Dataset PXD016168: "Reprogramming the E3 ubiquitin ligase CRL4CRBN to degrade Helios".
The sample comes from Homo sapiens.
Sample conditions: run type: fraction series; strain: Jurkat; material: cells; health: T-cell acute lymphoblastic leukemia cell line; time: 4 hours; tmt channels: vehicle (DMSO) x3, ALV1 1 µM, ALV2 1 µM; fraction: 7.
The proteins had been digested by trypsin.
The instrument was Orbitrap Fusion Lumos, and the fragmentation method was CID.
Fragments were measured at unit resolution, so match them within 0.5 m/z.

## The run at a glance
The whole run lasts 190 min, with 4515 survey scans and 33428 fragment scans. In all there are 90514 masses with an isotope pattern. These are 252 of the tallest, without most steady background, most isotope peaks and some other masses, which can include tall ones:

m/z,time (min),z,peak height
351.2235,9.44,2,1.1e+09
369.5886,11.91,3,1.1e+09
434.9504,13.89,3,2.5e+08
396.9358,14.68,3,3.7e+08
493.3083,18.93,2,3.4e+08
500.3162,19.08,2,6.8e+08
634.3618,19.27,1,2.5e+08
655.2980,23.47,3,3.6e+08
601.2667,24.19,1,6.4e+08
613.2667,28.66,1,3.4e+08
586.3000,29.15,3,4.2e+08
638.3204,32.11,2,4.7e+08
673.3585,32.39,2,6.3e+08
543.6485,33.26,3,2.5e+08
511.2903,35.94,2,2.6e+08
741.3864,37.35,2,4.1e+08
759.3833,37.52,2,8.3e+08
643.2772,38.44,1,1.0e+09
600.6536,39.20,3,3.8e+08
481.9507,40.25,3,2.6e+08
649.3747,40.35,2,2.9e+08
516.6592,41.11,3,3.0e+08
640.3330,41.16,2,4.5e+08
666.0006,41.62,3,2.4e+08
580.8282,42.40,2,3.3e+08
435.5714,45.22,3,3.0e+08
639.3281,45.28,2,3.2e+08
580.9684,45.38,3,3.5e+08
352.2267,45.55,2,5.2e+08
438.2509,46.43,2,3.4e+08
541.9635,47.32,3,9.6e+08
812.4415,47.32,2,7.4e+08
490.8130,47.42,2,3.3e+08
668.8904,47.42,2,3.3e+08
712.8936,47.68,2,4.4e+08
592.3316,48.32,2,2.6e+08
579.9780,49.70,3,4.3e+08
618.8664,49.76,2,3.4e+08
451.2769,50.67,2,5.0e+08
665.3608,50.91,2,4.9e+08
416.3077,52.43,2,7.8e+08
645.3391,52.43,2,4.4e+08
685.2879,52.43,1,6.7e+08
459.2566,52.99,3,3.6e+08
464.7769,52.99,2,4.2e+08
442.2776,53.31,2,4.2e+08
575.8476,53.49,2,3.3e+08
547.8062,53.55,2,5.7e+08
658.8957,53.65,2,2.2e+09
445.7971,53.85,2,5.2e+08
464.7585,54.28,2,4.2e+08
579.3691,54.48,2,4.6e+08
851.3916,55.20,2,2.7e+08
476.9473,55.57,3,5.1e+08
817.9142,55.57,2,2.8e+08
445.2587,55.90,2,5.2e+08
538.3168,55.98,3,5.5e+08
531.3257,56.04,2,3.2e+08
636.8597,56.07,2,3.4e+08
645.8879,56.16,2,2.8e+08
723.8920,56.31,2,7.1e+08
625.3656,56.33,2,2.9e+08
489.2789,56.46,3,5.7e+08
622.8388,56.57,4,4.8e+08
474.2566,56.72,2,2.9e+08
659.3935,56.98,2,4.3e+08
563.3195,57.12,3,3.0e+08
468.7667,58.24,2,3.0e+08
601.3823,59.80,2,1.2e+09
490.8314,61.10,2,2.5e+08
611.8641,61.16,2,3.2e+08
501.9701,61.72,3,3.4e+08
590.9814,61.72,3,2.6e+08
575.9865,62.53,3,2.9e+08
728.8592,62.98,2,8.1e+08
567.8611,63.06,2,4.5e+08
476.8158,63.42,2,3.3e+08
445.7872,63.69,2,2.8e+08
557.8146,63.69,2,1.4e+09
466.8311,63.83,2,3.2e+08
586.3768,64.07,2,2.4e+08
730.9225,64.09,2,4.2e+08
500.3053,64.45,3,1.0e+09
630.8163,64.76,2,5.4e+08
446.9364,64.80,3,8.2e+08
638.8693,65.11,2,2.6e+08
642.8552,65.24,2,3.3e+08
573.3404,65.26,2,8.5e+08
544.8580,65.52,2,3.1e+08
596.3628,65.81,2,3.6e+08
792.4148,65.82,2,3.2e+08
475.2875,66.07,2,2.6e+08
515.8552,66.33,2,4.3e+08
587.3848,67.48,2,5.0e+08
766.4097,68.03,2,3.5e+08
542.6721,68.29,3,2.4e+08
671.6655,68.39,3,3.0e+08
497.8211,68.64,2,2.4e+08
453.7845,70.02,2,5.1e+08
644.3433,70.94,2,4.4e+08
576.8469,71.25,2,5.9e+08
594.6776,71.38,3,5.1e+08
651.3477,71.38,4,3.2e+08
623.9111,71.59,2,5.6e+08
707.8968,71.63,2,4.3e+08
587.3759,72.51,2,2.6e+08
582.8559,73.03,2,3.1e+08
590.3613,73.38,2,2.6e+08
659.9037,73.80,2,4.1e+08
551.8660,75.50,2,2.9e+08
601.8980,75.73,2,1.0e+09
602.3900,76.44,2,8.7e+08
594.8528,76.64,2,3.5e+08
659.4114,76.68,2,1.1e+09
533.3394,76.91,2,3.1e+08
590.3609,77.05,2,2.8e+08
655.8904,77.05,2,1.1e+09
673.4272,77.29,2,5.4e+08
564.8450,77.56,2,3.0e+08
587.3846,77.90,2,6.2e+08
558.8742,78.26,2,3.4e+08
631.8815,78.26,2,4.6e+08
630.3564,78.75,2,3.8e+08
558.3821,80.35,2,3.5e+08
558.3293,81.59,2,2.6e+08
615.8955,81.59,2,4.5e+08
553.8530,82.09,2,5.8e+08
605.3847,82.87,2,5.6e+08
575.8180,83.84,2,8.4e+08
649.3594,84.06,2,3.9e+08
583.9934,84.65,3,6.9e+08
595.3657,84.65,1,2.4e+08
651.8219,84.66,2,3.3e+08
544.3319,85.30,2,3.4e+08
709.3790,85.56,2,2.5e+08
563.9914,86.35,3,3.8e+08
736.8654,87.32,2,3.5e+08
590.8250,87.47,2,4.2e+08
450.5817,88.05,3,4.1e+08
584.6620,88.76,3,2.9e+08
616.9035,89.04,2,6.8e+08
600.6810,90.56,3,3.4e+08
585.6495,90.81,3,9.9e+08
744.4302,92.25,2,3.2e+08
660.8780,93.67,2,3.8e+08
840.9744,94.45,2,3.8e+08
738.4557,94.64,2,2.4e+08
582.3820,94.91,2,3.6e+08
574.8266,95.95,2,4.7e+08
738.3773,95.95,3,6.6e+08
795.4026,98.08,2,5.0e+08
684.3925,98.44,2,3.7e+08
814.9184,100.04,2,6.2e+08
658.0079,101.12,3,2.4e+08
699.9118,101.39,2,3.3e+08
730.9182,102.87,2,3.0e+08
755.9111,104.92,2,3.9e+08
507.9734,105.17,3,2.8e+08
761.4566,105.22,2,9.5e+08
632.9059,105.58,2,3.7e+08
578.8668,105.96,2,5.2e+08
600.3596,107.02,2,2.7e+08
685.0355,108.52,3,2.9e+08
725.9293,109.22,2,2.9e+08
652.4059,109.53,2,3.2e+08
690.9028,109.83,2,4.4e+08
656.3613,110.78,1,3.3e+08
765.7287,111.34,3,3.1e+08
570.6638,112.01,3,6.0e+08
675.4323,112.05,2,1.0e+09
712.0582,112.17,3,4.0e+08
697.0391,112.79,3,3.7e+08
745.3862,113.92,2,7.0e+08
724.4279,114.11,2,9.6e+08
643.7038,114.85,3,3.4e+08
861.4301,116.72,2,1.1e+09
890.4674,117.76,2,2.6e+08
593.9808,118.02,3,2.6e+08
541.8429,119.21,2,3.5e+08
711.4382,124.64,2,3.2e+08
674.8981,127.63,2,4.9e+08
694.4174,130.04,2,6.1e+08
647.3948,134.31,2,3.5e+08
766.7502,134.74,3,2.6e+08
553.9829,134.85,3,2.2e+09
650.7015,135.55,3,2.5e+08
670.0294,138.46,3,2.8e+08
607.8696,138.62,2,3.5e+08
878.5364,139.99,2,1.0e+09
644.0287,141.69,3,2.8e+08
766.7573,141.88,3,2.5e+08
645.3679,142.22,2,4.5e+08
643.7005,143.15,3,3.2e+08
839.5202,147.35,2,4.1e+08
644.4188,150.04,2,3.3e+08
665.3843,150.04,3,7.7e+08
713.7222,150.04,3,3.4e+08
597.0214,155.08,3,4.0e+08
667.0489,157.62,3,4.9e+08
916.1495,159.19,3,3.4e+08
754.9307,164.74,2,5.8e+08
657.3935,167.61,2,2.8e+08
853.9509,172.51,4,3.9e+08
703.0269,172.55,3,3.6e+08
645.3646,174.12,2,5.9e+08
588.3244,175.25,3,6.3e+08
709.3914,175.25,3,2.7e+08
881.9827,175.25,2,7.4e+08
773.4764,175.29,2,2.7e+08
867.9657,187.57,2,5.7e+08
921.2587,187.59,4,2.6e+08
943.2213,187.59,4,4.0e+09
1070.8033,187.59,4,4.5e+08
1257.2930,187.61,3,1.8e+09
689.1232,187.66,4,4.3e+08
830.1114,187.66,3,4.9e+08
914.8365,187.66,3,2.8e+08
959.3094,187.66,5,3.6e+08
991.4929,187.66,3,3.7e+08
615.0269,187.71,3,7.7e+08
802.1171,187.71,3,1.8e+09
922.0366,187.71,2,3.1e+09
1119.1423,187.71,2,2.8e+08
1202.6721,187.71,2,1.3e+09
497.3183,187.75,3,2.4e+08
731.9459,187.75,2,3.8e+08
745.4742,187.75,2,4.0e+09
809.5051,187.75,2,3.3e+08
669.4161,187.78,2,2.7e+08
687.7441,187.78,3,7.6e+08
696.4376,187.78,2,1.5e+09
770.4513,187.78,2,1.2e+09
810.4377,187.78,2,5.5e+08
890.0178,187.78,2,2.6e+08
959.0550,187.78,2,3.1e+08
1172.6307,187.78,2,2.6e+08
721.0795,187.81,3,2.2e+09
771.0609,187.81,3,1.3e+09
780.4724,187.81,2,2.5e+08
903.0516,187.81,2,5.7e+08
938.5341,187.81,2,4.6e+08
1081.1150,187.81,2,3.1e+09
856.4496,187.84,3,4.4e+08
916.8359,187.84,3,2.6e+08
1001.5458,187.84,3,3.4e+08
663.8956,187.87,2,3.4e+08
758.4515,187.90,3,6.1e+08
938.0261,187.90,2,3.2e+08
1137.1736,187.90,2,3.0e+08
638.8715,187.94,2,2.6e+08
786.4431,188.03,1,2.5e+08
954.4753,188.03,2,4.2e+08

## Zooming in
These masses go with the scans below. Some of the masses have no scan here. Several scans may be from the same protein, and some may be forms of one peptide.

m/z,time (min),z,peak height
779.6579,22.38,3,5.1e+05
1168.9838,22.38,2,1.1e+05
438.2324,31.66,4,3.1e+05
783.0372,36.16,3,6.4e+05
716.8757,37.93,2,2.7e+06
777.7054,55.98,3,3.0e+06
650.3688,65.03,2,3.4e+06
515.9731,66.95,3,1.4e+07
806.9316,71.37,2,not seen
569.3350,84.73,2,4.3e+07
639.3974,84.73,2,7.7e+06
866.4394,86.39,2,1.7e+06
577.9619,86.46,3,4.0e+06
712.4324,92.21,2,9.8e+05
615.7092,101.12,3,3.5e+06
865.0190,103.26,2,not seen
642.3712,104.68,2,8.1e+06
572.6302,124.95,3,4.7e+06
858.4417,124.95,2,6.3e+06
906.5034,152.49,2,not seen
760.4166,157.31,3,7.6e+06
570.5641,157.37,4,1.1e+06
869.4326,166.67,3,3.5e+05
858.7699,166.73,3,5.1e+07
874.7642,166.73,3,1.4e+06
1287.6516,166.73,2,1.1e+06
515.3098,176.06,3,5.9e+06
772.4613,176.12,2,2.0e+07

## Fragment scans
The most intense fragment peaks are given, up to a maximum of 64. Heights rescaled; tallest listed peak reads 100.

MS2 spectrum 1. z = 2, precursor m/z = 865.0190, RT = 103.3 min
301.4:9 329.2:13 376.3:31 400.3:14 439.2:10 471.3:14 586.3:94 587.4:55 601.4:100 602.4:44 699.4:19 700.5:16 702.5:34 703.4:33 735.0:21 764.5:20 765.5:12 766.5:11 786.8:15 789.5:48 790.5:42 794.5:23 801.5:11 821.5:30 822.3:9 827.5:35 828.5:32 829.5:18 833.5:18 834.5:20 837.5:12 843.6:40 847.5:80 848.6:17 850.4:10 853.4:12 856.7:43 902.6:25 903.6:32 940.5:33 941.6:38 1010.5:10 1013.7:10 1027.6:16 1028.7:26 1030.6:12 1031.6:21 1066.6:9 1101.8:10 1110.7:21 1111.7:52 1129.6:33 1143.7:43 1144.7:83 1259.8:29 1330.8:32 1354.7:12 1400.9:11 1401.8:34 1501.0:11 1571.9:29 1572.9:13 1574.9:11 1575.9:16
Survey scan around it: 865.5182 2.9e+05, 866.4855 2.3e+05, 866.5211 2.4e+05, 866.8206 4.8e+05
Annotated peaks:
376.3  y1
601.4  y3
702.5  y4
789.5  y5
902.6  y6
1030.6  y7
1143.7  y8
329.2  b1
400.3  b2
471.3  b3
586.3  b4
699.4  b5
827.5  b6
940.5  b7
1027.6  b8
1010.5  b8-NH3
1110.7  b9-H2O
301.4  a1
602.4  y3 isotope
Interpretation: [TMT6plex]-VAADLQLSTPQK[TMT6plex] - 0.99
Source protein: Zinc finger protein 644 (ZNF644, Q9H582)

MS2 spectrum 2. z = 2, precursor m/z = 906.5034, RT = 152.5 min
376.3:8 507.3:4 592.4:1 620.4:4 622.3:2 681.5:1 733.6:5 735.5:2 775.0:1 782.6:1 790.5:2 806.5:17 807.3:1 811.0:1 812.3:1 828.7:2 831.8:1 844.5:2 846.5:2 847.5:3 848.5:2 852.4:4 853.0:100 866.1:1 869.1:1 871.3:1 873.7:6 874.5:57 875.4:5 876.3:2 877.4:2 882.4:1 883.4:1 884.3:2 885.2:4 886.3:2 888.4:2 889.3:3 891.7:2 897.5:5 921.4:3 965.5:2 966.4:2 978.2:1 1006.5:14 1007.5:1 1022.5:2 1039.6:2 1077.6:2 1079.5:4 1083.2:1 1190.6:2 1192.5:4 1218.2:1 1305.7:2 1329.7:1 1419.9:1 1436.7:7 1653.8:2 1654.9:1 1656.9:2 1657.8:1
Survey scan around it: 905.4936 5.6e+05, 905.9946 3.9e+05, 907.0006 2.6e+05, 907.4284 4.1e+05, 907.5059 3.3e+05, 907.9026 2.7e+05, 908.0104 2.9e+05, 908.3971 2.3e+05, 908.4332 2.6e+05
Annotated peaks:
376.3  y1
622.3  y3
806.5  y5
921.4  y6
1079.5  y8
1192.5  y9
1305.7  y10
507.3  b2
620.4  b3
733.6  b4
1006.5  b7
1077.6  b8
1190.6  b9
1436.7  b11
874.5  b6-NH3
897.5  precursor-H2O++
807.3  y5 isotope
875.4  b6-NH3 isotope
1007.5  b7 isotope
Interpretation: [TMT6plex]-YNILGTN[Deamidated]AIMDK[TMT6plex] - 0.99
Source protein: Heterogeneous nuclear ribonucleoprotein U-like protein 1 (HNRNPUL1, Q9BUJ2)

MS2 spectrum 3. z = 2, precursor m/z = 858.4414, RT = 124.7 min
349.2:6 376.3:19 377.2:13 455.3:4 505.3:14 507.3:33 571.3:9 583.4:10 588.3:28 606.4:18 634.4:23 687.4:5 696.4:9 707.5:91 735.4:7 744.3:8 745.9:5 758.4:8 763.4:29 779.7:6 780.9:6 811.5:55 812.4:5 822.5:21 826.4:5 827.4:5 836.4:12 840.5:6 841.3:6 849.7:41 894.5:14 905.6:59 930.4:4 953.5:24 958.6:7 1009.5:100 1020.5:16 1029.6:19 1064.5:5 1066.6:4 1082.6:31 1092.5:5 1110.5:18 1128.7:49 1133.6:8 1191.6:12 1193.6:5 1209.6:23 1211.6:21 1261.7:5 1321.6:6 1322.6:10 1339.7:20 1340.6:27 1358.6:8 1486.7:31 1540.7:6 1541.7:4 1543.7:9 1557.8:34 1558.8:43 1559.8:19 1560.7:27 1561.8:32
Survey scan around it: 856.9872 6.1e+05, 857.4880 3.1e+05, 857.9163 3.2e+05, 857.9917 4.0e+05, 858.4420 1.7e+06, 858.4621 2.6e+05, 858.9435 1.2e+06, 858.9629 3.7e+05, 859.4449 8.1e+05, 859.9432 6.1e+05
Annotated peaks:
376.3  y1
507.3  y2
707.5  y4
822.5  y5
953.5  y6
1082.6  y7
1211.6  y8
1339.7  y9
505.3  b2
634.4  b3
763.4  b4
894.5  b5
1009.5  b6
1110.5  b7
1209.6  b8
1340.6  b9
588.3  y3-H2O
1064.5  y7-H2O
1193.6  y8-H2O
1321.6  y9-H2O
1092.5  b7-H2O
1191.6  b8-H2O
349.2  a1
735.4  a4
606.4  y3 or a3
1322.6  b9-H2O or y9-NH3
849.7  precursor-H2O++
Interpretation: [TMT6plex]-FQEEMDTVMK[TMT6plex] - 0.99
Source protein: Nucleolar GTP-binding protein 2 (GNL2, Q13823)

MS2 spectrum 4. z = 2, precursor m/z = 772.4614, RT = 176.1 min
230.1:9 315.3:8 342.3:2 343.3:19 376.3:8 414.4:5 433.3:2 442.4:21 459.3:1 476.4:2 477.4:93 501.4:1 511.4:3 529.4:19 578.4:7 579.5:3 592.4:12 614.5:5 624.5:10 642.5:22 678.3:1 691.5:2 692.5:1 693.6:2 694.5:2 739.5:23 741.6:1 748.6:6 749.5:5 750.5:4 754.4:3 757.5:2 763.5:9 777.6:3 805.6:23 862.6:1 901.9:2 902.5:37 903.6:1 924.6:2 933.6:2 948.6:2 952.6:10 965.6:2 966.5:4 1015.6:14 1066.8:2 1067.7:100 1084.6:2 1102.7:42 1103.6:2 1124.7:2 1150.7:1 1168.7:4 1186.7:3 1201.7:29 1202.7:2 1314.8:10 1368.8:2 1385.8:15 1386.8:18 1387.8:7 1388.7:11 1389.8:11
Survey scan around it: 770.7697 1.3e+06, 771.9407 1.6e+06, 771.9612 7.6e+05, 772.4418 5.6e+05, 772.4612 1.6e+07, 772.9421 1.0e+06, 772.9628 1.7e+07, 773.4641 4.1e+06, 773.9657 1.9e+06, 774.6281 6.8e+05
Annotated peaks:
376.3  y1
477.4  y2
592.4  y3
739.5  y4
902.5  y5
1015.6  y6
1102.7  y7
1201.7  y8
343.3  b1
442.4  b2
529.4  b3
642.5  b4
805.6  b5
952.6  b6
1067.7  b7
1168.7  b8
511.4  b3-H2O
624.5  b4-H2O
1150.7  b8-H2O
315.3  a1
414.4  a2
501.4  a3
614.5  a4
777.6  a5
763.5  precursor-H2O++
903.6  y5 isotope
1103.6  y7 isotope
1202.7  y8 isotope
Interpretation: [TMT6plex]-LVSLYFDTK[TMT6plex] - 0.99
Source protein: 26S proteasome non-ATPase regulatory subunit 11 (PSMD11, O00231)

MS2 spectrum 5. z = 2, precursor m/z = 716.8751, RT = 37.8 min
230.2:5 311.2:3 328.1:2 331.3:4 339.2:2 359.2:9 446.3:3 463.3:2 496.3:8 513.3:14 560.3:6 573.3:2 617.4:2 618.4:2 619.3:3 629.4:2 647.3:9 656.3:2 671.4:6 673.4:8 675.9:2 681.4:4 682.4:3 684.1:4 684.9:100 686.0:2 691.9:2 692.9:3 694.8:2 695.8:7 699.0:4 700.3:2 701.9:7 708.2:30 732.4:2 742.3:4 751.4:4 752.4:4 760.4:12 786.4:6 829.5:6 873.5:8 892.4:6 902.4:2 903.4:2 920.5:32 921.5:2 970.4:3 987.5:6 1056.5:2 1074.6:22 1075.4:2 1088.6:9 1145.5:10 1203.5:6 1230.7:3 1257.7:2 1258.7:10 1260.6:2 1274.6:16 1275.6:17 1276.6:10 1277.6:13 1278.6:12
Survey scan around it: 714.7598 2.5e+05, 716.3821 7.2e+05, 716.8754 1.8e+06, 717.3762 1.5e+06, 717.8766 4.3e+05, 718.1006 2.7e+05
Annotated peaks:
513.3  y5
673.4  y6
786.4  y7
873.5  y8
987.5  y9
1074.6  y10
359.2  b1
446.3  b2
560.3  b3
647.3  b4
760.4  b5
920.5  b6
1088.6  b8
1145.5  b9
1258.7  b10
496.3  y5-NH3
656.3  y6-NH3
970.4  y9-NH3
1056.5  y10-H2O
629.4  b4-H2O
742.3  b5-H2O
902.4  b6-H2O
331.3  a1
619.3  a4
732.4  a5
1230.7  a10
708.2  precursor-H2O++
921.5  b6 isotope
1075.4  y10 isotope
Interpretation: [TMT6plex]-ESNSLC[Carbamidomethyl]PAGIR - 0.99
Source protein: Ubiquitin carboxyl-terminal hydrolase 24 (USP24, Q9UPU5)

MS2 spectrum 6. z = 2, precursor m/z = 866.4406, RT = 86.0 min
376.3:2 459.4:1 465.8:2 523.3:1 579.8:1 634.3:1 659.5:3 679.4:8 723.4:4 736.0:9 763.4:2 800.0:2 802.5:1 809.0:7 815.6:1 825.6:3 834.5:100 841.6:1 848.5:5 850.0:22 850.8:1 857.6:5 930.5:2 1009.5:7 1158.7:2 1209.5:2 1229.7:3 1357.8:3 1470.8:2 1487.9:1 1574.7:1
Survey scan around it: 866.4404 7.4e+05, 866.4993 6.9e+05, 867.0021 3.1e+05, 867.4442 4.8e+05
Relative to scan 3, the neutral mass is about 16.00 Da heavier. Recurring here: that scan's b3, b4, b6 and y1. Shifted by that mass: that scan's y2 to 523.3, y4 to 723.4.
Annotated peaks:
376.3  y1
523.3  y2
723.4  y4
634.3  b3
763.4  b4
1009.5  b6
857.6  precursor-H2O++
Interpretation: [TMT6plex]-FQEEMDTVM[Oxidation]K[TMT6plex] - 0.90
Source protein: Nucleolar GTP-binding protein 2 (GNL2, Q13823)

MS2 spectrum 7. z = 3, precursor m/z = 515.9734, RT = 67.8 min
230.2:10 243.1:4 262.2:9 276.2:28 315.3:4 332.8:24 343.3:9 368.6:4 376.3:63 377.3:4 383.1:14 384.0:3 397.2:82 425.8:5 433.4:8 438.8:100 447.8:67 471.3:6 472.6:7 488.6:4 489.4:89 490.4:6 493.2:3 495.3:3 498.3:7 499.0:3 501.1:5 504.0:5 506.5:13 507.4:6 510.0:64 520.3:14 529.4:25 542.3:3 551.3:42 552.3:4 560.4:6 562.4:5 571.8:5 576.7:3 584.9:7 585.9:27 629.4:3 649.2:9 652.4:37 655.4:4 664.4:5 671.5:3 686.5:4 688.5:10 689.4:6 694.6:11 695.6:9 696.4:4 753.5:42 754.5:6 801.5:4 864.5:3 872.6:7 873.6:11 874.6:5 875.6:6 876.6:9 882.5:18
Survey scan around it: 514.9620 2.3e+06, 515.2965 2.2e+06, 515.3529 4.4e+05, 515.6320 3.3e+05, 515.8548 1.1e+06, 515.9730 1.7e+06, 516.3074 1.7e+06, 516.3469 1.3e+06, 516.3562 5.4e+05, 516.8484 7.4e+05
Annotated peaks:
376.3  y1
489.4  y2
652.4  y3
753.5  y4
882.5  y5
498.3  y6++
551.3  b3
276.2  b3++
664.4  b4
332.8  b4++
397.2  b5++
447.8  b6++
529.4  b7++
585.9  b8++
471.3  y2-H2O
864.5  y5-H2O
438.8  b6-H2O++
520.3  b7-H2O++
510.0  precursor-H2O+++
490.4  y2 isotope
552.3  b3 isotope
754.5  y4 isotope
Interpretation: [TMT6plex]-SPHIETYLK[TMT6plex] - 0.99
Source protein: Nucleolar GTP-binding protein 2 (GNL2, Q13823)

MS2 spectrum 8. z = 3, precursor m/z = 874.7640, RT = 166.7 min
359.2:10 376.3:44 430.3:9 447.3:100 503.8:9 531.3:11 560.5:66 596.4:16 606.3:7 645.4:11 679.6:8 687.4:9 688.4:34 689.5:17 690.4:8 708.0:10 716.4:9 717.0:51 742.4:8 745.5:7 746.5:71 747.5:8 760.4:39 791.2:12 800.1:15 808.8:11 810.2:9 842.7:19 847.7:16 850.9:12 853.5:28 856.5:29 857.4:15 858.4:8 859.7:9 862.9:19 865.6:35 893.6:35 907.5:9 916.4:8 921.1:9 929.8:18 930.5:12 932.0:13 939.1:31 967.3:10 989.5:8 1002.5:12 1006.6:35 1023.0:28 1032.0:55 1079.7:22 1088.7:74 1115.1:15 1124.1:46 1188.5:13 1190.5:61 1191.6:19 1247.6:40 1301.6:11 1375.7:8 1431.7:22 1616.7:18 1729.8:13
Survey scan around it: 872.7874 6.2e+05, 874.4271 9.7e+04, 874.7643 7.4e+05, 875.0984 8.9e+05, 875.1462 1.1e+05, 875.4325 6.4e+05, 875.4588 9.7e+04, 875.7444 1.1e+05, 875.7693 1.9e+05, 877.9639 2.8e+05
Annotated peaks: no ion series assigned
Interpretation: none found

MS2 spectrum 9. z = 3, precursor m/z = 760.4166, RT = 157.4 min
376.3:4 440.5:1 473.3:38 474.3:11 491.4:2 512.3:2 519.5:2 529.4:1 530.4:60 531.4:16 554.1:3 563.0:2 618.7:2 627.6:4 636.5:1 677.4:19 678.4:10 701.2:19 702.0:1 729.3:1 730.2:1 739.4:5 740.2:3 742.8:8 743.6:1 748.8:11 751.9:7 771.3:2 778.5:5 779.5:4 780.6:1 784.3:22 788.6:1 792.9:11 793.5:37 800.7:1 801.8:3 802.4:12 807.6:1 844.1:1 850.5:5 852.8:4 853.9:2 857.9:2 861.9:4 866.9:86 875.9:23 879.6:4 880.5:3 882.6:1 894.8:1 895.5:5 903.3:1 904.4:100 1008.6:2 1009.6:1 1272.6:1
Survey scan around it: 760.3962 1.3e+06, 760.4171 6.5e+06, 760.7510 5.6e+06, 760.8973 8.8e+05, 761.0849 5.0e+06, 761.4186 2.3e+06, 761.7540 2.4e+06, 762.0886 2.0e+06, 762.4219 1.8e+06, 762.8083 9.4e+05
Annotated peaks:
376.3  y1
473.3  y2
530.4  y3
677.4  y4
778.5  y5
879.6  y6
701.2  b10++
801.8  b12++
875.9  b13++
904.4  b14++
792.9  b12-H2O++
866.9  b13-H2O++ or b13-NH3++
474.3  y2 isotope
531.4  y3 isotope
678.4  y4 isotope
Interpretation: [TMT6plex]-VHILDTESFETTFGPK[TMT6plex] - 0.99
Source protein: Nucleolar GTP-binding protein 2 (GNL2, Q13823)

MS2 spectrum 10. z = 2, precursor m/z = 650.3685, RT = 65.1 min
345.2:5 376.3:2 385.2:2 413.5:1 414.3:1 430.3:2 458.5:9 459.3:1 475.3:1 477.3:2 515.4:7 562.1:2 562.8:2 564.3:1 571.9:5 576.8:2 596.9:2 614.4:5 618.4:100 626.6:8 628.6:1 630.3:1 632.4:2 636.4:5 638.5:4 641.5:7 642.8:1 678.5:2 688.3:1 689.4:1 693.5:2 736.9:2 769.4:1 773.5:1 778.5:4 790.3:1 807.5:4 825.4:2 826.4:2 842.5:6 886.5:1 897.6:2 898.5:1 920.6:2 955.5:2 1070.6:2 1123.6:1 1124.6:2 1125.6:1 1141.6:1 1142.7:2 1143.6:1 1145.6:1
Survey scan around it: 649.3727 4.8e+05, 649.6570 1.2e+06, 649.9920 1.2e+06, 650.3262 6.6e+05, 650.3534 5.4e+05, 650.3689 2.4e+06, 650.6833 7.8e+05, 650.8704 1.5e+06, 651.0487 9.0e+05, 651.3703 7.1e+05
Annotated peaks:
842.5  y8
345.2  b1
458.5  b2
641.5  precursor-H2O++
459.3  b2 isotope
Interpretation: [TMT6plex]-DIPAM[Oxidation]LPAAR - 0.99
Source protein: Protein YIPF3 (YIPF3, Q9GZM5)

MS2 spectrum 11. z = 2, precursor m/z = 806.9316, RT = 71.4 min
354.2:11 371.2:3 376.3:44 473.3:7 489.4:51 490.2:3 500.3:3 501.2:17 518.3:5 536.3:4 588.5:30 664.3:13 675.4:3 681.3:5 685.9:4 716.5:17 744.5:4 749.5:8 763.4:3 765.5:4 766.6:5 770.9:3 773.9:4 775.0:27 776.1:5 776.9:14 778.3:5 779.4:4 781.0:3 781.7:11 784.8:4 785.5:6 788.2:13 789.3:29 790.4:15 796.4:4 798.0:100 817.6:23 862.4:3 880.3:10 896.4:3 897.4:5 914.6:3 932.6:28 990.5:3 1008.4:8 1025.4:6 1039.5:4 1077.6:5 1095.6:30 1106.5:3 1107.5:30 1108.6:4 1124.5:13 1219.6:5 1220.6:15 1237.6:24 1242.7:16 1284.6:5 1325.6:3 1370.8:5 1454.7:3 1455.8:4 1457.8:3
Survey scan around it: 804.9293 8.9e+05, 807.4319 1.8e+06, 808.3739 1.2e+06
Annotated peaks:
376.3  y1
489.4  y2
588.5  y3
716.5  y4
817.6  y5
932.6  y6
1095.6  y7
1242.7  y8
1370.8  y9
685.9  y9++
371.2  b3
518.3  b4
681.3  b5
796.4  b6
897.4  b7
1025.4  b8
1124.5  b9
1237.6  b10
914.6  y6-H2O
1077.6  y7-H2O
354.2  b3-NH3
500.3  b4-H2O
501.2  b4-NH3
664.3  b5-NH3
778.3  b6-H2O
880.3  b7-NH3
1008.4  b8-NH3
1106.5  b9-H2O
1107.5  b9-NH3
1219.6  b10-H2O
1220.6  b10-NH3
798.0  precursor-H2O++
1108.6  b9-NH3 isotope
Interpretation: QNQFYDTQVIK[TMT6plex] - 0.99
Source protein: Heterogeneous nuclear ribonucleoprotein U-like protein 1 (HNRNPUL1, Q9BUJ2)

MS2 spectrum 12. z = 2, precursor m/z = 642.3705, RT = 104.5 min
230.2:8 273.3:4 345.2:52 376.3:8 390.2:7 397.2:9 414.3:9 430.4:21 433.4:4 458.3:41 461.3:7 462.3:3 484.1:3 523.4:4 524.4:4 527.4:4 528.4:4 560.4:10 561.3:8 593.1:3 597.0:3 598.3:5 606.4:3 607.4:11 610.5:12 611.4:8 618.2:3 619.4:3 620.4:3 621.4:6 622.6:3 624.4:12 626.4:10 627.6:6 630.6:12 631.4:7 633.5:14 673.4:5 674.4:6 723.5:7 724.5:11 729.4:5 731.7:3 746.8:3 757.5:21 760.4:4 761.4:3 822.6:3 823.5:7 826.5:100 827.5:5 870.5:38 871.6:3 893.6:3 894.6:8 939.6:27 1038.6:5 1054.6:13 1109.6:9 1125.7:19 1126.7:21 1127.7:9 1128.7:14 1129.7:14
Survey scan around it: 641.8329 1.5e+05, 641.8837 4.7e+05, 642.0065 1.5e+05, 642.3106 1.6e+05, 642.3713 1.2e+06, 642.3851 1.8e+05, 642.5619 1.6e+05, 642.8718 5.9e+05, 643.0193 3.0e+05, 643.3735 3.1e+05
Against scan 10, this peptide measures about 16.00 Da lighter. Shared peaks include scan 10's b1 and b2. Moved by the same mass: that scan's y8 to 826.5.
Annotated peaks:
414.3  y4
826.5  y8
939.6  y9
345.2  b1
458.3  b2
626.4  b4
757.5  b5
870.5  b6
1038.6  b8
1109.6  b9
397.2  y4-NH3
430.4  a2
598.3  a4
633.5  precursor-H2O++
827.5  y8 isotope
871.6  b6 isotope
Interpretation: [TMT6plex]-DIPAMLPAAR - 0.99
Source protein: Protein YIPF3 (YIPF3, Q9GZM5)

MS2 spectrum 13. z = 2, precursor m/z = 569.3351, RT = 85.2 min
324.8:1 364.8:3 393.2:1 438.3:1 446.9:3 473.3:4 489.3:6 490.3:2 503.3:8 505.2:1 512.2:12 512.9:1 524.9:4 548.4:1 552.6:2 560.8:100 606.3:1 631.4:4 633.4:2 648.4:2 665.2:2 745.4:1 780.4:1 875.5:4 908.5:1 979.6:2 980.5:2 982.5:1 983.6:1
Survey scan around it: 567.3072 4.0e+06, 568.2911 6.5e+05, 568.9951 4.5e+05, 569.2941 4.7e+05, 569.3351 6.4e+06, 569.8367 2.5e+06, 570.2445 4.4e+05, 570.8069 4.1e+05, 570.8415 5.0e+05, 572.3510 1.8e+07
Annotated peaks:
648.4  b3
446.9  b5++
503.3  b6++
473.3  y4-NH3
631.4  b3-NH3
875.5  b5-NH3
560.8  precursor-H2O++
Interpretation: [TMT6plex]-YVRPFLN - 0.98
Source protein: 26S proteasome non-ATPase regulatory subunit 11 (PSMD11, O00231)

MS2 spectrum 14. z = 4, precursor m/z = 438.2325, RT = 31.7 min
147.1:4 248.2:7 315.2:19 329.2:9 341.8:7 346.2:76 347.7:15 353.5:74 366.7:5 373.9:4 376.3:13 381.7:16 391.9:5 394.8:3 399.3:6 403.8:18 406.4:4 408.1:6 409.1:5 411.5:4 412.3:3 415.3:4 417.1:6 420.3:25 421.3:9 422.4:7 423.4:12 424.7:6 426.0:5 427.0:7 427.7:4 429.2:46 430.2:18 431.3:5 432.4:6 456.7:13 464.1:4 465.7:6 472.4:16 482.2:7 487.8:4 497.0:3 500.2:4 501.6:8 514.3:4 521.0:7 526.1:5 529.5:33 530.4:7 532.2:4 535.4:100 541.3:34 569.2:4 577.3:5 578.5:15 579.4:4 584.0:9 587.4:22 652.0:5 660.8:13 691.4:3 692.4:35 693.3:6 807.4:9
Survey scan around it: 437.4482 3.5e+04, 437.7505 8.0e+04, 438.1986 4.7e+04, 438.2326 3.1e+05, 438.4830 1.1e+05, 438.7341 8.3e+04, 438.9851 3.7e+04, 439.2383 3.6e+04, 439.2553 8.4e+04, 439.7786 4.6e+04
Annotated peaks:
376.3  y1
691.4  y4
346.2  y4++
403.8  y5++
472.4  y6++
315.2  y6+++
353.5  y7+++
587.4  y8++
660.8  y9++
329.2  b1
577.3  b3
692.4  b4
807.4  b5
578.5  y8-H2O++
412.3  b2-H2O
693.3  b4 isotope
Interpretation: [TMT6plex]-VTFDDHDTVDK[TMT6plex] - 0.99
Source protein: Heterogeneous nuclear ribonucleoprotein A3 (HNRNPA3, P51991)

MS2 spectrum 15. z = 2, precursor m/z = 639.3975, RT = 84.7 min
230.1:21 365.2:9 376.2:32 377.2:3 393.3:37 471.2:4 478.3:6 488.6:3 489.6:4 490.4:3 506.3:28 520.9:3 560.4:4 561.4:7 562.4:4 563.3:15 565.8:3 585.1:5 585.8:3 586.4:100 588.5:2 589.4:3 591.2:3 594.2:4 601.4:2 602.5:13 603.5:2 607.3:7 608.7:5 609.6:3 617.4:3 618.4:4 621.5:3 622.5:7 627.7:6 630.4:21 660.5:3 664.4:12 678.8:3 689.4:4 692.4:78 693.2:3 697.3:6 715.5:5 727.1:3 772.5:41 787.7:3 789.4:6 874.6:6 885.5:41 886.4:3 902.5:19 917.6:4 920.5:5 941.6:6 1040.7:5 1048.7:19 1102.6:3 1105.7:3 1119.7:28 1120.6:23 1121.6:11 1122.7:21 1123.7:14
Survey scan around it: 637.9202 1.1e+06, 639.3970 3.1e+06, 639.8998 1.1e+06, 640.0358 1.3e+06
Annotated peaks:
376.2  y1
586.4  y3
715.5  y4
772.5  y5
885.5  y6
393.3  b1
506.3  b2
563.3  b3
692.4  b4
789.4  b5
902.5  b6
697.3  y4-H2O
365.2  a1
478.3  a2
664.4  a4
874.6  a6
630.4  precursor-H2O++
377.2  y1 isotope
693.2  b4 isotope
886.4  y6 isotope
Interpretation: [TMT6plex]-YLGEPIK[TMT6plex] - 0.99
Source protein: Beta-galactosidase-1-like protein 2 (GLB1L2, Q8IW92)

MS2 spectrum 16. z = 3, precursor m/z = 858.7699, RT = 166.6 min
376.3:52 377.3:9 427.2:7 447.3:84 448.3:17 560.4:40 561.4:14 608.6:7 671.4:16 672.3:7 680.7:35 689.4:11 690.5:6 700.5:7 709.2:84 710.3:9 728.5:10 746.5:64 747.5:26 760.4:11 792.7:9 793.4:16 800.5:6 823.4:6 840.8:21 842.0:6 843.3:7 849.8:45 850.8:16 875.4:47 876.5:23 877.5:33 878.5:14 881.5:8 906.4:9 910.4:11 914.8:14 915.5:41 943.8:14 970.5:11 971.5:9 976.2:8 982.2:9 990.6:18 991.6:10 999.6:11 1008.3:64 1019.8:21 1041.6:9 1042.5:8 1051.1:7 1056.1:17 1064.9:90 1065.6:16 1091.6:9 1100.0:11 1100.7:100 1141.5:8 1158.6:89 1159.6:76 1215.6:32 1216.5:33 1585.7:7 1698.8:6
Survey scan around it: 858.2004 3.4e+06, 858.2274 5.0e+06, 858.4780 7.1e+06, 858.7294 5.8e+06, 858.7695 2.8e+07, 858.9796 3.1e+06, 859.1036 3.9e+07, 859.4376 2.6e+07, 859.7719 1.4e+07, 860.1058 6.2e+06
Annotated peaks:
376.3  y1
447.3  y2
560.4  y3
689.4  y4
746.5  y5
877.5  y6
990.6  y7
680.7  y11++
709.2  y12++
760.4  b5
875.4  b6
1158.6  b8
1215.6  b9
849.8  b14++
914.8  b15++
943.8  b16++
1008.3  b17++
1064.9  b18++
1100.0  b19++
728.5  y5-H2O
1141.5  b8-NH3
671.4  y4-H2O or y11-H2O++
377.3  y1 isotope
448.3  y2 isotope
561.4  y3 isotope
690.5  y4 isotope
747.5  y5 isotope
876.5  b6 isotope
878.5  y6 isotope
991.6  y7 isotope
1159.6  b8 isotope
Interpretation: [TMT6plex]-EATNDDPWGPSGQLMGEIAK[TMT6plex] - 0.99
Source protein: Clathrin interactor 1 (CLINT1, Q14677)

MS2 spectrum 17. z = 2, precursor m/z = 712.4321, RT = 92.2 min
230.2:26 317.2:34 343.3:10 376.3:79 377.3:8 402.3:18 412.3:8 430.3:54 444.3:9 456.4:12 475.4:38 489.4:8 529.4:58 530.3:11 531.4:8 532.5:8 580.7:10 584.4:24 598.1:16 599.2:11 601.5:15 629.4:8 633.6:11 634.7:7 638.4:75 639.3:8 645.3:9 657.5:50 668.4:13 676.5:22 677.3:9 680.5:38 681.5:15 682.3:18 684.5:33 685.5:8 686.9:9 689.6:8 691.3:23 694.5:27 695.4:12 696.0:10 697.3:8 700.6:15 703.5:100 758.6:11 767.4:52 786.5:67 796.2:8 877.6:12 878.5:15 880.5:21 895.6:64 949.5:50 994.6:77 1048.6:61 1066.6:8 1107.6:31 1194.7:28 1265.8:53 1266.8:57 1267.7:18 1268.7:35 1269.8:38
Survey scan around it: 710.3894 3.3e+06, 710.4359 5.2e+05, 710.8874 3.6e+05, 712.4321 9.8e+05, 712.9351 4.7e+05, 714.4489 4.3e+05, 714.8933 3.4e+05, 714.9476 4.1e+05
Annotated peaks:
376.3  y1
475.4  y2
638.4  y3
767.4  y4
895.6  y5
994.6  y6
1107.6  y7
317.2  b1
430.3  b2
529.4  b3
657.5  b4
786.5  b5
949.5  b6
1048.6  b7
877.6  y5-H2O
878.5  y5-NH3
412.3  b2-H2O
402.3  a2
629.4  a4
703.5  precursor-H2O++
377.3  y1 isotope
530.3  b3 isotope
639.3  y3 isotope
Interpretation: [TMT6plex]-SIVQEYVK[TMT6plex] - 0.99
Source protein: tRNA (guanosine(18)-2'-O)-methyltransferase TARBP1 (TARBP1, Q13395)

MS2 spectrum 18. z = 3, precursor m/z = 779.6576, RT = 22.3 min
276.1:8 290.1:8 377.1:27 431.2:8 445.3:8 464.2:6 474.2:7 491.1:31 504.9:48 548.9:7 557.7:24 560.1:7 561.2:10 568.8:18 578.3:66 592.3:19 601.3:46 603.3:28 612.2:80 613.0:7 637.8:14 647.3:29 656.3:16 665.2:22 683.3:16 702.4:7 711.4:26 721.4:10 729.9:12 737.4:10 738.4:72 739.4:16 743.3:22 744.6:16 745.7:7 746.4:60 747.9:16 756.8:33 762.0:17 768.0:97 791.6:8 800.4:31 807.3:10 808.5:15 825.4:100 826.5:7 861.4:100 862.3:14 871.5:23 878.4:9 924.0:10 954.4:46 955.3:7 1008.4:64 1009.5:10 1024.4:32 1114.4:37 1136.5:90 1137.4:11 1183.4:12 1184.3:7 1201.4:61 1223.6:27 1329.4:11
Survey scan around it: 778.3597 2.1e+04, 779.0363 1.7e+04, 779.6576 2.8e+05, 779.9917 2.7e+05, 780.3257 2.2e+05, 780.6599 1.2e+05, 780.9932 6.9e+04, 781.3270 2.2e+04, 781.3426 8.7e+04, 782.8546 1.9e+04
Annotated peaks:
290.1  y2
377.1  y3
491.1  y4
578.3  y5
825.4  y7
954.4  y8
1114.4  y9
557.7  y9++
1201.4  y10
601.3  y10++
1329.4  y11
665.2  y11++
445.3  b2
647.3  b4
746.4  b5
861.4  b6
431.2  b6++
1008.4  b7
1136.5  b8
568.8  b8++
1223.6  b9
612.2  b9++
756.8  b11++
800.4  b12++
924.0  b14++
1024.4  b16++
474.2  y4-NH3
561.2  y5-NH3
721.4  y6-NH3
807.3  y7-H2O
548.9  y9-H2O++
1183.4  y10-H2O
592.3  y10-H2O++
656.3  y11-H2O++
729.9  y12-H2O++
603.3  b9-H2O++
683.3  b10-H2O++
747.9  b11-H2O++
871.5  b13-H2O++
738.4  y6 or y12++
826.5  y7 isotope
862.3  b6 isotope
955.3  y8 isotope
1009.5  b7 isotope
1137.4  b8 isotope
1184.3  y10-H2O isotope
Interpretation: [TMT6plex]-SQSDVDFQSC[Carbamidomethyl]ESC[Carbamidomethyl]SNSDR - 0.99
Source protein: Ubiquitin carboxyl-terminal hydrolase 33 (USP33, Q8TEY7)

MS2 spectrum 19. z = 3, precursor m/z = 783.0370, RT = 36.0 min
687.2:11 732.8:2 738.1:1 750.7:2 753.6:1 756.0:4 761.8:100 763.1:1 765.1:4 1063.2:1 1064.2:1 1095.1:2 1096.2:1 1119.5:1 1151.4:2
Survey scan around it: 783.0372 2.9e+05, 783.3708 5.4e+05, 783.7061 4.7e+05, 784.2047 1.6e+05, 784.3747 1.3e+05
Annotated peaks: no ion series assigned
Interpretation: not identified

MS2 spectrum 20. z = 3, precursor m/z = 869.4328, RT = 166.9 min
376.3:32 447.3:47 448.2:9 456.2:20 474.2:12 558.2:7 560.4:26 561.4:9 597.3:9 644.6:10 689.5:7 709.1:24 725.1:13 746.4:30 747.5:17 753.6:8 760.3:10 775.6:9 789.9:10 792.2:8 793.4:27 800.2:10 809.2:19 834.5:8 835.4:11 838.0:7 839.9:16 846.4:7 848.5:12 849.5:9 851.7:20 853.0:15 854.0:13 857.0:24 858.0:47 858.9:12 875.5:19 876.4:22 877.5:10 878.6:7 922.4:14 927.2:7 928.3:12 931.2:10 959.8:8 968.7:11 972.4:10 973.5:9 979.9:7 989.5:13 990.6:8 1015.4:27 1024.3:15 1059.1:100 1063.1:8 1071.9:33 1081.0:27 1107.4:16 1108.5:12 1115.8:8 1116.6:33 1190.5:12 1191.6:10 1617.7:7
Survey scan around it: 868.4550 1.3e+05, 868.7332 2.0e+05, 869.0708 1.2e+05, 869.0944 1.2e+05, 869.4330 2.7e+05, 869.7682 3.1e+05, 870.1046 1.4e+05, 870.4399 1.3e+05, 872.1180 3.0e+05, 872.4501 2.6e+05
Against scan 16, the neutral mass is about 31.99 Da heavier. Shared peaks include that scan's y1, y2, y3, y4, y5, y6, y7 and y12++. Moved by the same mass, divided by the ion's charge: that scan's b8 to 1190.5, b15++ to 931.2, b16++ to 959.8, b17++ to 1024.3.
Annotated peaks:
376.3  y1
447.3  y2
560.4  y3
689.5  y4
746.4  y5
877.5  y6
990.6  y7
709.1  y12++
760.3  b5
875.5  b6
972.4  b7
1190.5  b8
931.2  b15++
959.8  b16++
1024.3  b17++
809.2  b13++ or y13-H2O++
448.2  y2 isotope
561.4  y3 isotope
747.5  y5 isotope
878.6  y6 isotope
1191.6  b8 isotope
Interpretation: [TMT6plex]-EATNDDPW[Dioxidation]GPSGQLMGEIAK[TMT6plex] - 0.85
Source protein: Clathrin interactor 1 (CLINT1, Q14677)

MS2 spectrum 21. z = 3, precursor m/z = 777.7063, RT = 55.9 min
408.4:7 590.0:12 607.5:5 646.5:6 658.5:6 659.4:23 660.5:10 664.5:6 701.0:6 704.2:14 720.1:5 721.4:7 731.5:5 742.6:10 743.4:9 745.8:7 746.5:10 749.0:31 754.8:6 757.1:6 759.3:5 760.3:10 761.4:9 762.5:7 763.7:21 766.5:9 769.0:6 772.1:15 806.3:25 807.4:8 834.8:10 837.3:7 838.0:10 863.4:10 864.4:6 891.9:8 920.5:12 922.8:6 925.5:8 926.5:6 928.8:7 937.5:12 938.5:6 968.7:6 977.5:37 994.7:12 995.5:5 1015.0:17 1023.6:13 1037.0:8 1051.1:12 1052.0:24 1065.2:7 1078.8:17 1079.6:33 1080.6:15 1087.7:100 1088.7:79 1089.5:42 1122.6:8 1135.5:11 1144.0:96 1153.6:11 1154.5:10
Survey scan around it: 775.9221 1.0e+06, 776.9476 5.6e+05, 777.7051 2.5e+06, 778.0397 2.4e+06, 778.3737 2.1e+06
Annotated peaks:
607.5  y6
664.5  y7
721.4  y8
925.5  y10
1153.6  y13
763.7  y16++
994.7  y21++
659.4  b6
937.5  b8
590.0  b10++
704.2  b13++
834.8  b16++
760.3  y9-H2O
806.3  b7 or b15++
660.5  b6 isotope
938.5  b8 isotope
1154.5  y13 isotope
Interpretation: [TMT6plex]-GGGSGNFMGR[Dimethyl]GGNFGGGGGNFGR - 0.85
Source protein: Heterogeneous nuclear ribonucleoprotein A3 (HNRNPA3, P51991)

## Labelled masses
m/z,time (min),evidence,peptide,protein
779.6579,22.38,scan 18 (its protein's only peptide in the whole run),[TMT6plex]-SQSDVDFQSC[Carbamidomethyl]ESC[Carbamidomethyl]SNSDR,USP33 (rests on one peptide)
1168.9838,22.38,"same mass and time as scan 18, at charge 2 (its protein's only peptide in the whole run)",[TMT6plex]-SQSDVDFQSC[Carbamidomethyl]ESC[Carbamidomethyl]SNSDR,USP33 (rests on one peptide)
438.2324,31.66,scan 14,[TMT6plex]-VTFDDHDTVDK[TMT6plex],HNRNPA3
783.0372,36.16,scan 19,no label,-
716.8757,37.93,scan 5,[TMT6plex]-ESNSLC[Carbamidomethyl]PAGIR,USP24
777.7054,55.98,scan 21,[TMT6plex]-GGGSGNFMGR[Dimethyl]GGNFGGGGGNFGR,HNRNPA3
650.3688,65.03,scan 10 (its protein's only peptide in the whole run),[TMT6plex]-DIPAM[Oxidation]LPAAR,YIPF3 (rests on one peptide)
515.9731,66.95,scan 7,[TMT6plex]-SPHIETYLK[TMT6plex],GNL2
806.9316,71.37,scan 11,QNQFYDTQVIK[TMT6plex],HNRNPUL1
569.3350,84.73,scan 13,[TMT6plex]-YVRPFLN,PSMD11
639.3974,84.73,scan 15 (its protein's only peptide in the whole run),[TMT6plex]-YLGEPIK[TMT6plex],GLB1L2 (rests on one peptide)
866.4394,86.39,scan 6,[TMT6plex]-FQEEMDTVM[Oxidation]K[TMT6plex],GNL2
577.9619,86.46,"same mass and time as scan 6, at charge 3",[TMT6plex]-FQEEMDTVM[Oxidation]K[TMT6plex],GNL2
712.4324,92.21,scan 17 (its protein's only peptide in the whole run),[TMT6plex]-SIVQEYVK[TMT6plex],TARBP1 (rests on one peptide)
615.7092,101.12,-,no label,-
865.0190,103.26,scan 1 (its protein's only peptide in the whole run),[TMT6plex]-VAADLQLSTPQK[TMT6plex],ZNF644 (rests on one peptide)
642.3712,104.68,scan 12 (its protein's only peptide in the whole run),[TMT6plex]-DIPAMLPAAR,YIPF3 (rests on one peptide)
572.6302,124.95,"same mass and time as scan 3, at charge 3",[TMT6plex]-FQEEMDTVMK[TMT6plex],GNL2
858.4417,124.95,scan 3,[TMT6plex]-FQEEMDTVMK[TMT6plex],GNL2
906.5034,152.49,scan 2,[TMT6plex]-YNILGTN[Deamidated]AIMDK[TMT6plex],HNRNPUL1
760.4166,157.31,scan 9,[TMT6plex]-VHILDTESFETTFGPK[TMT6plex],GNL2
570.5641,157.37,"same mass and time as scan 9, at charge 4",[TMT6plex]-VHILDTESFETTFGPK[TMT6plex],GNL2
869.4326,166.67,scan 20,[TMT6plex]-EATNDDPW[Dioxidation]GPSGQLMGEIAK[TMT6plex],CLINT1
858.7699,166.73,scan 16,[TMT6plex]-EATNDDPWGPSGQLMGEIAK[TMT6plex],CLINT1
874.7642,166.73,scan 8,no label,-
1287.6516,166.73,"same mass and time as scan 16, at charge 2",[TMT6plex]-EATNDDPWGPSGQLMGEIAK[TMT6plex],CLINT1
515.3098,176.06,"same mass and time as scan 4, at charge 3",[TMT6plex]-LVSLYFDTK[TMT6plex],PSMD11
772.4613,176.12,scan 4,[TMT6plex]-LVSLYFDTK[TMT6plex],PSMD11

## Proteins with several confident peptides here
- Scans 2 and 11: 2 peptides of Heterogeneous nuclear ribonucleoprotein U-like protein 1 (HNRNPUL1, Q9BUJ2). These scans cover residues 107-117 and 450-461 of its 856 residues.
- Scans 3, 6, 7 and 9: 3 peptides of Nucleolar GTP-binding protein 2 (GNL2, Q13823). These scans cover residues 95-104, 132-147 and 234-242 of its 731 residues.
- Scans 4 and 13: 2 peptides of 26S proteasome non-ATPase regulatory subunit 11 (PSMD11, O00231). These scans cover residues 72-78 and 133-141 of its 422 residues.
- Scans 14 and 21: 2 peptides of Heterogeneous nuclear ribonucleoprotein A3 (HNRNPA3, P51991). These scans cover residues 172-182 and 217-239 of its 378 residues.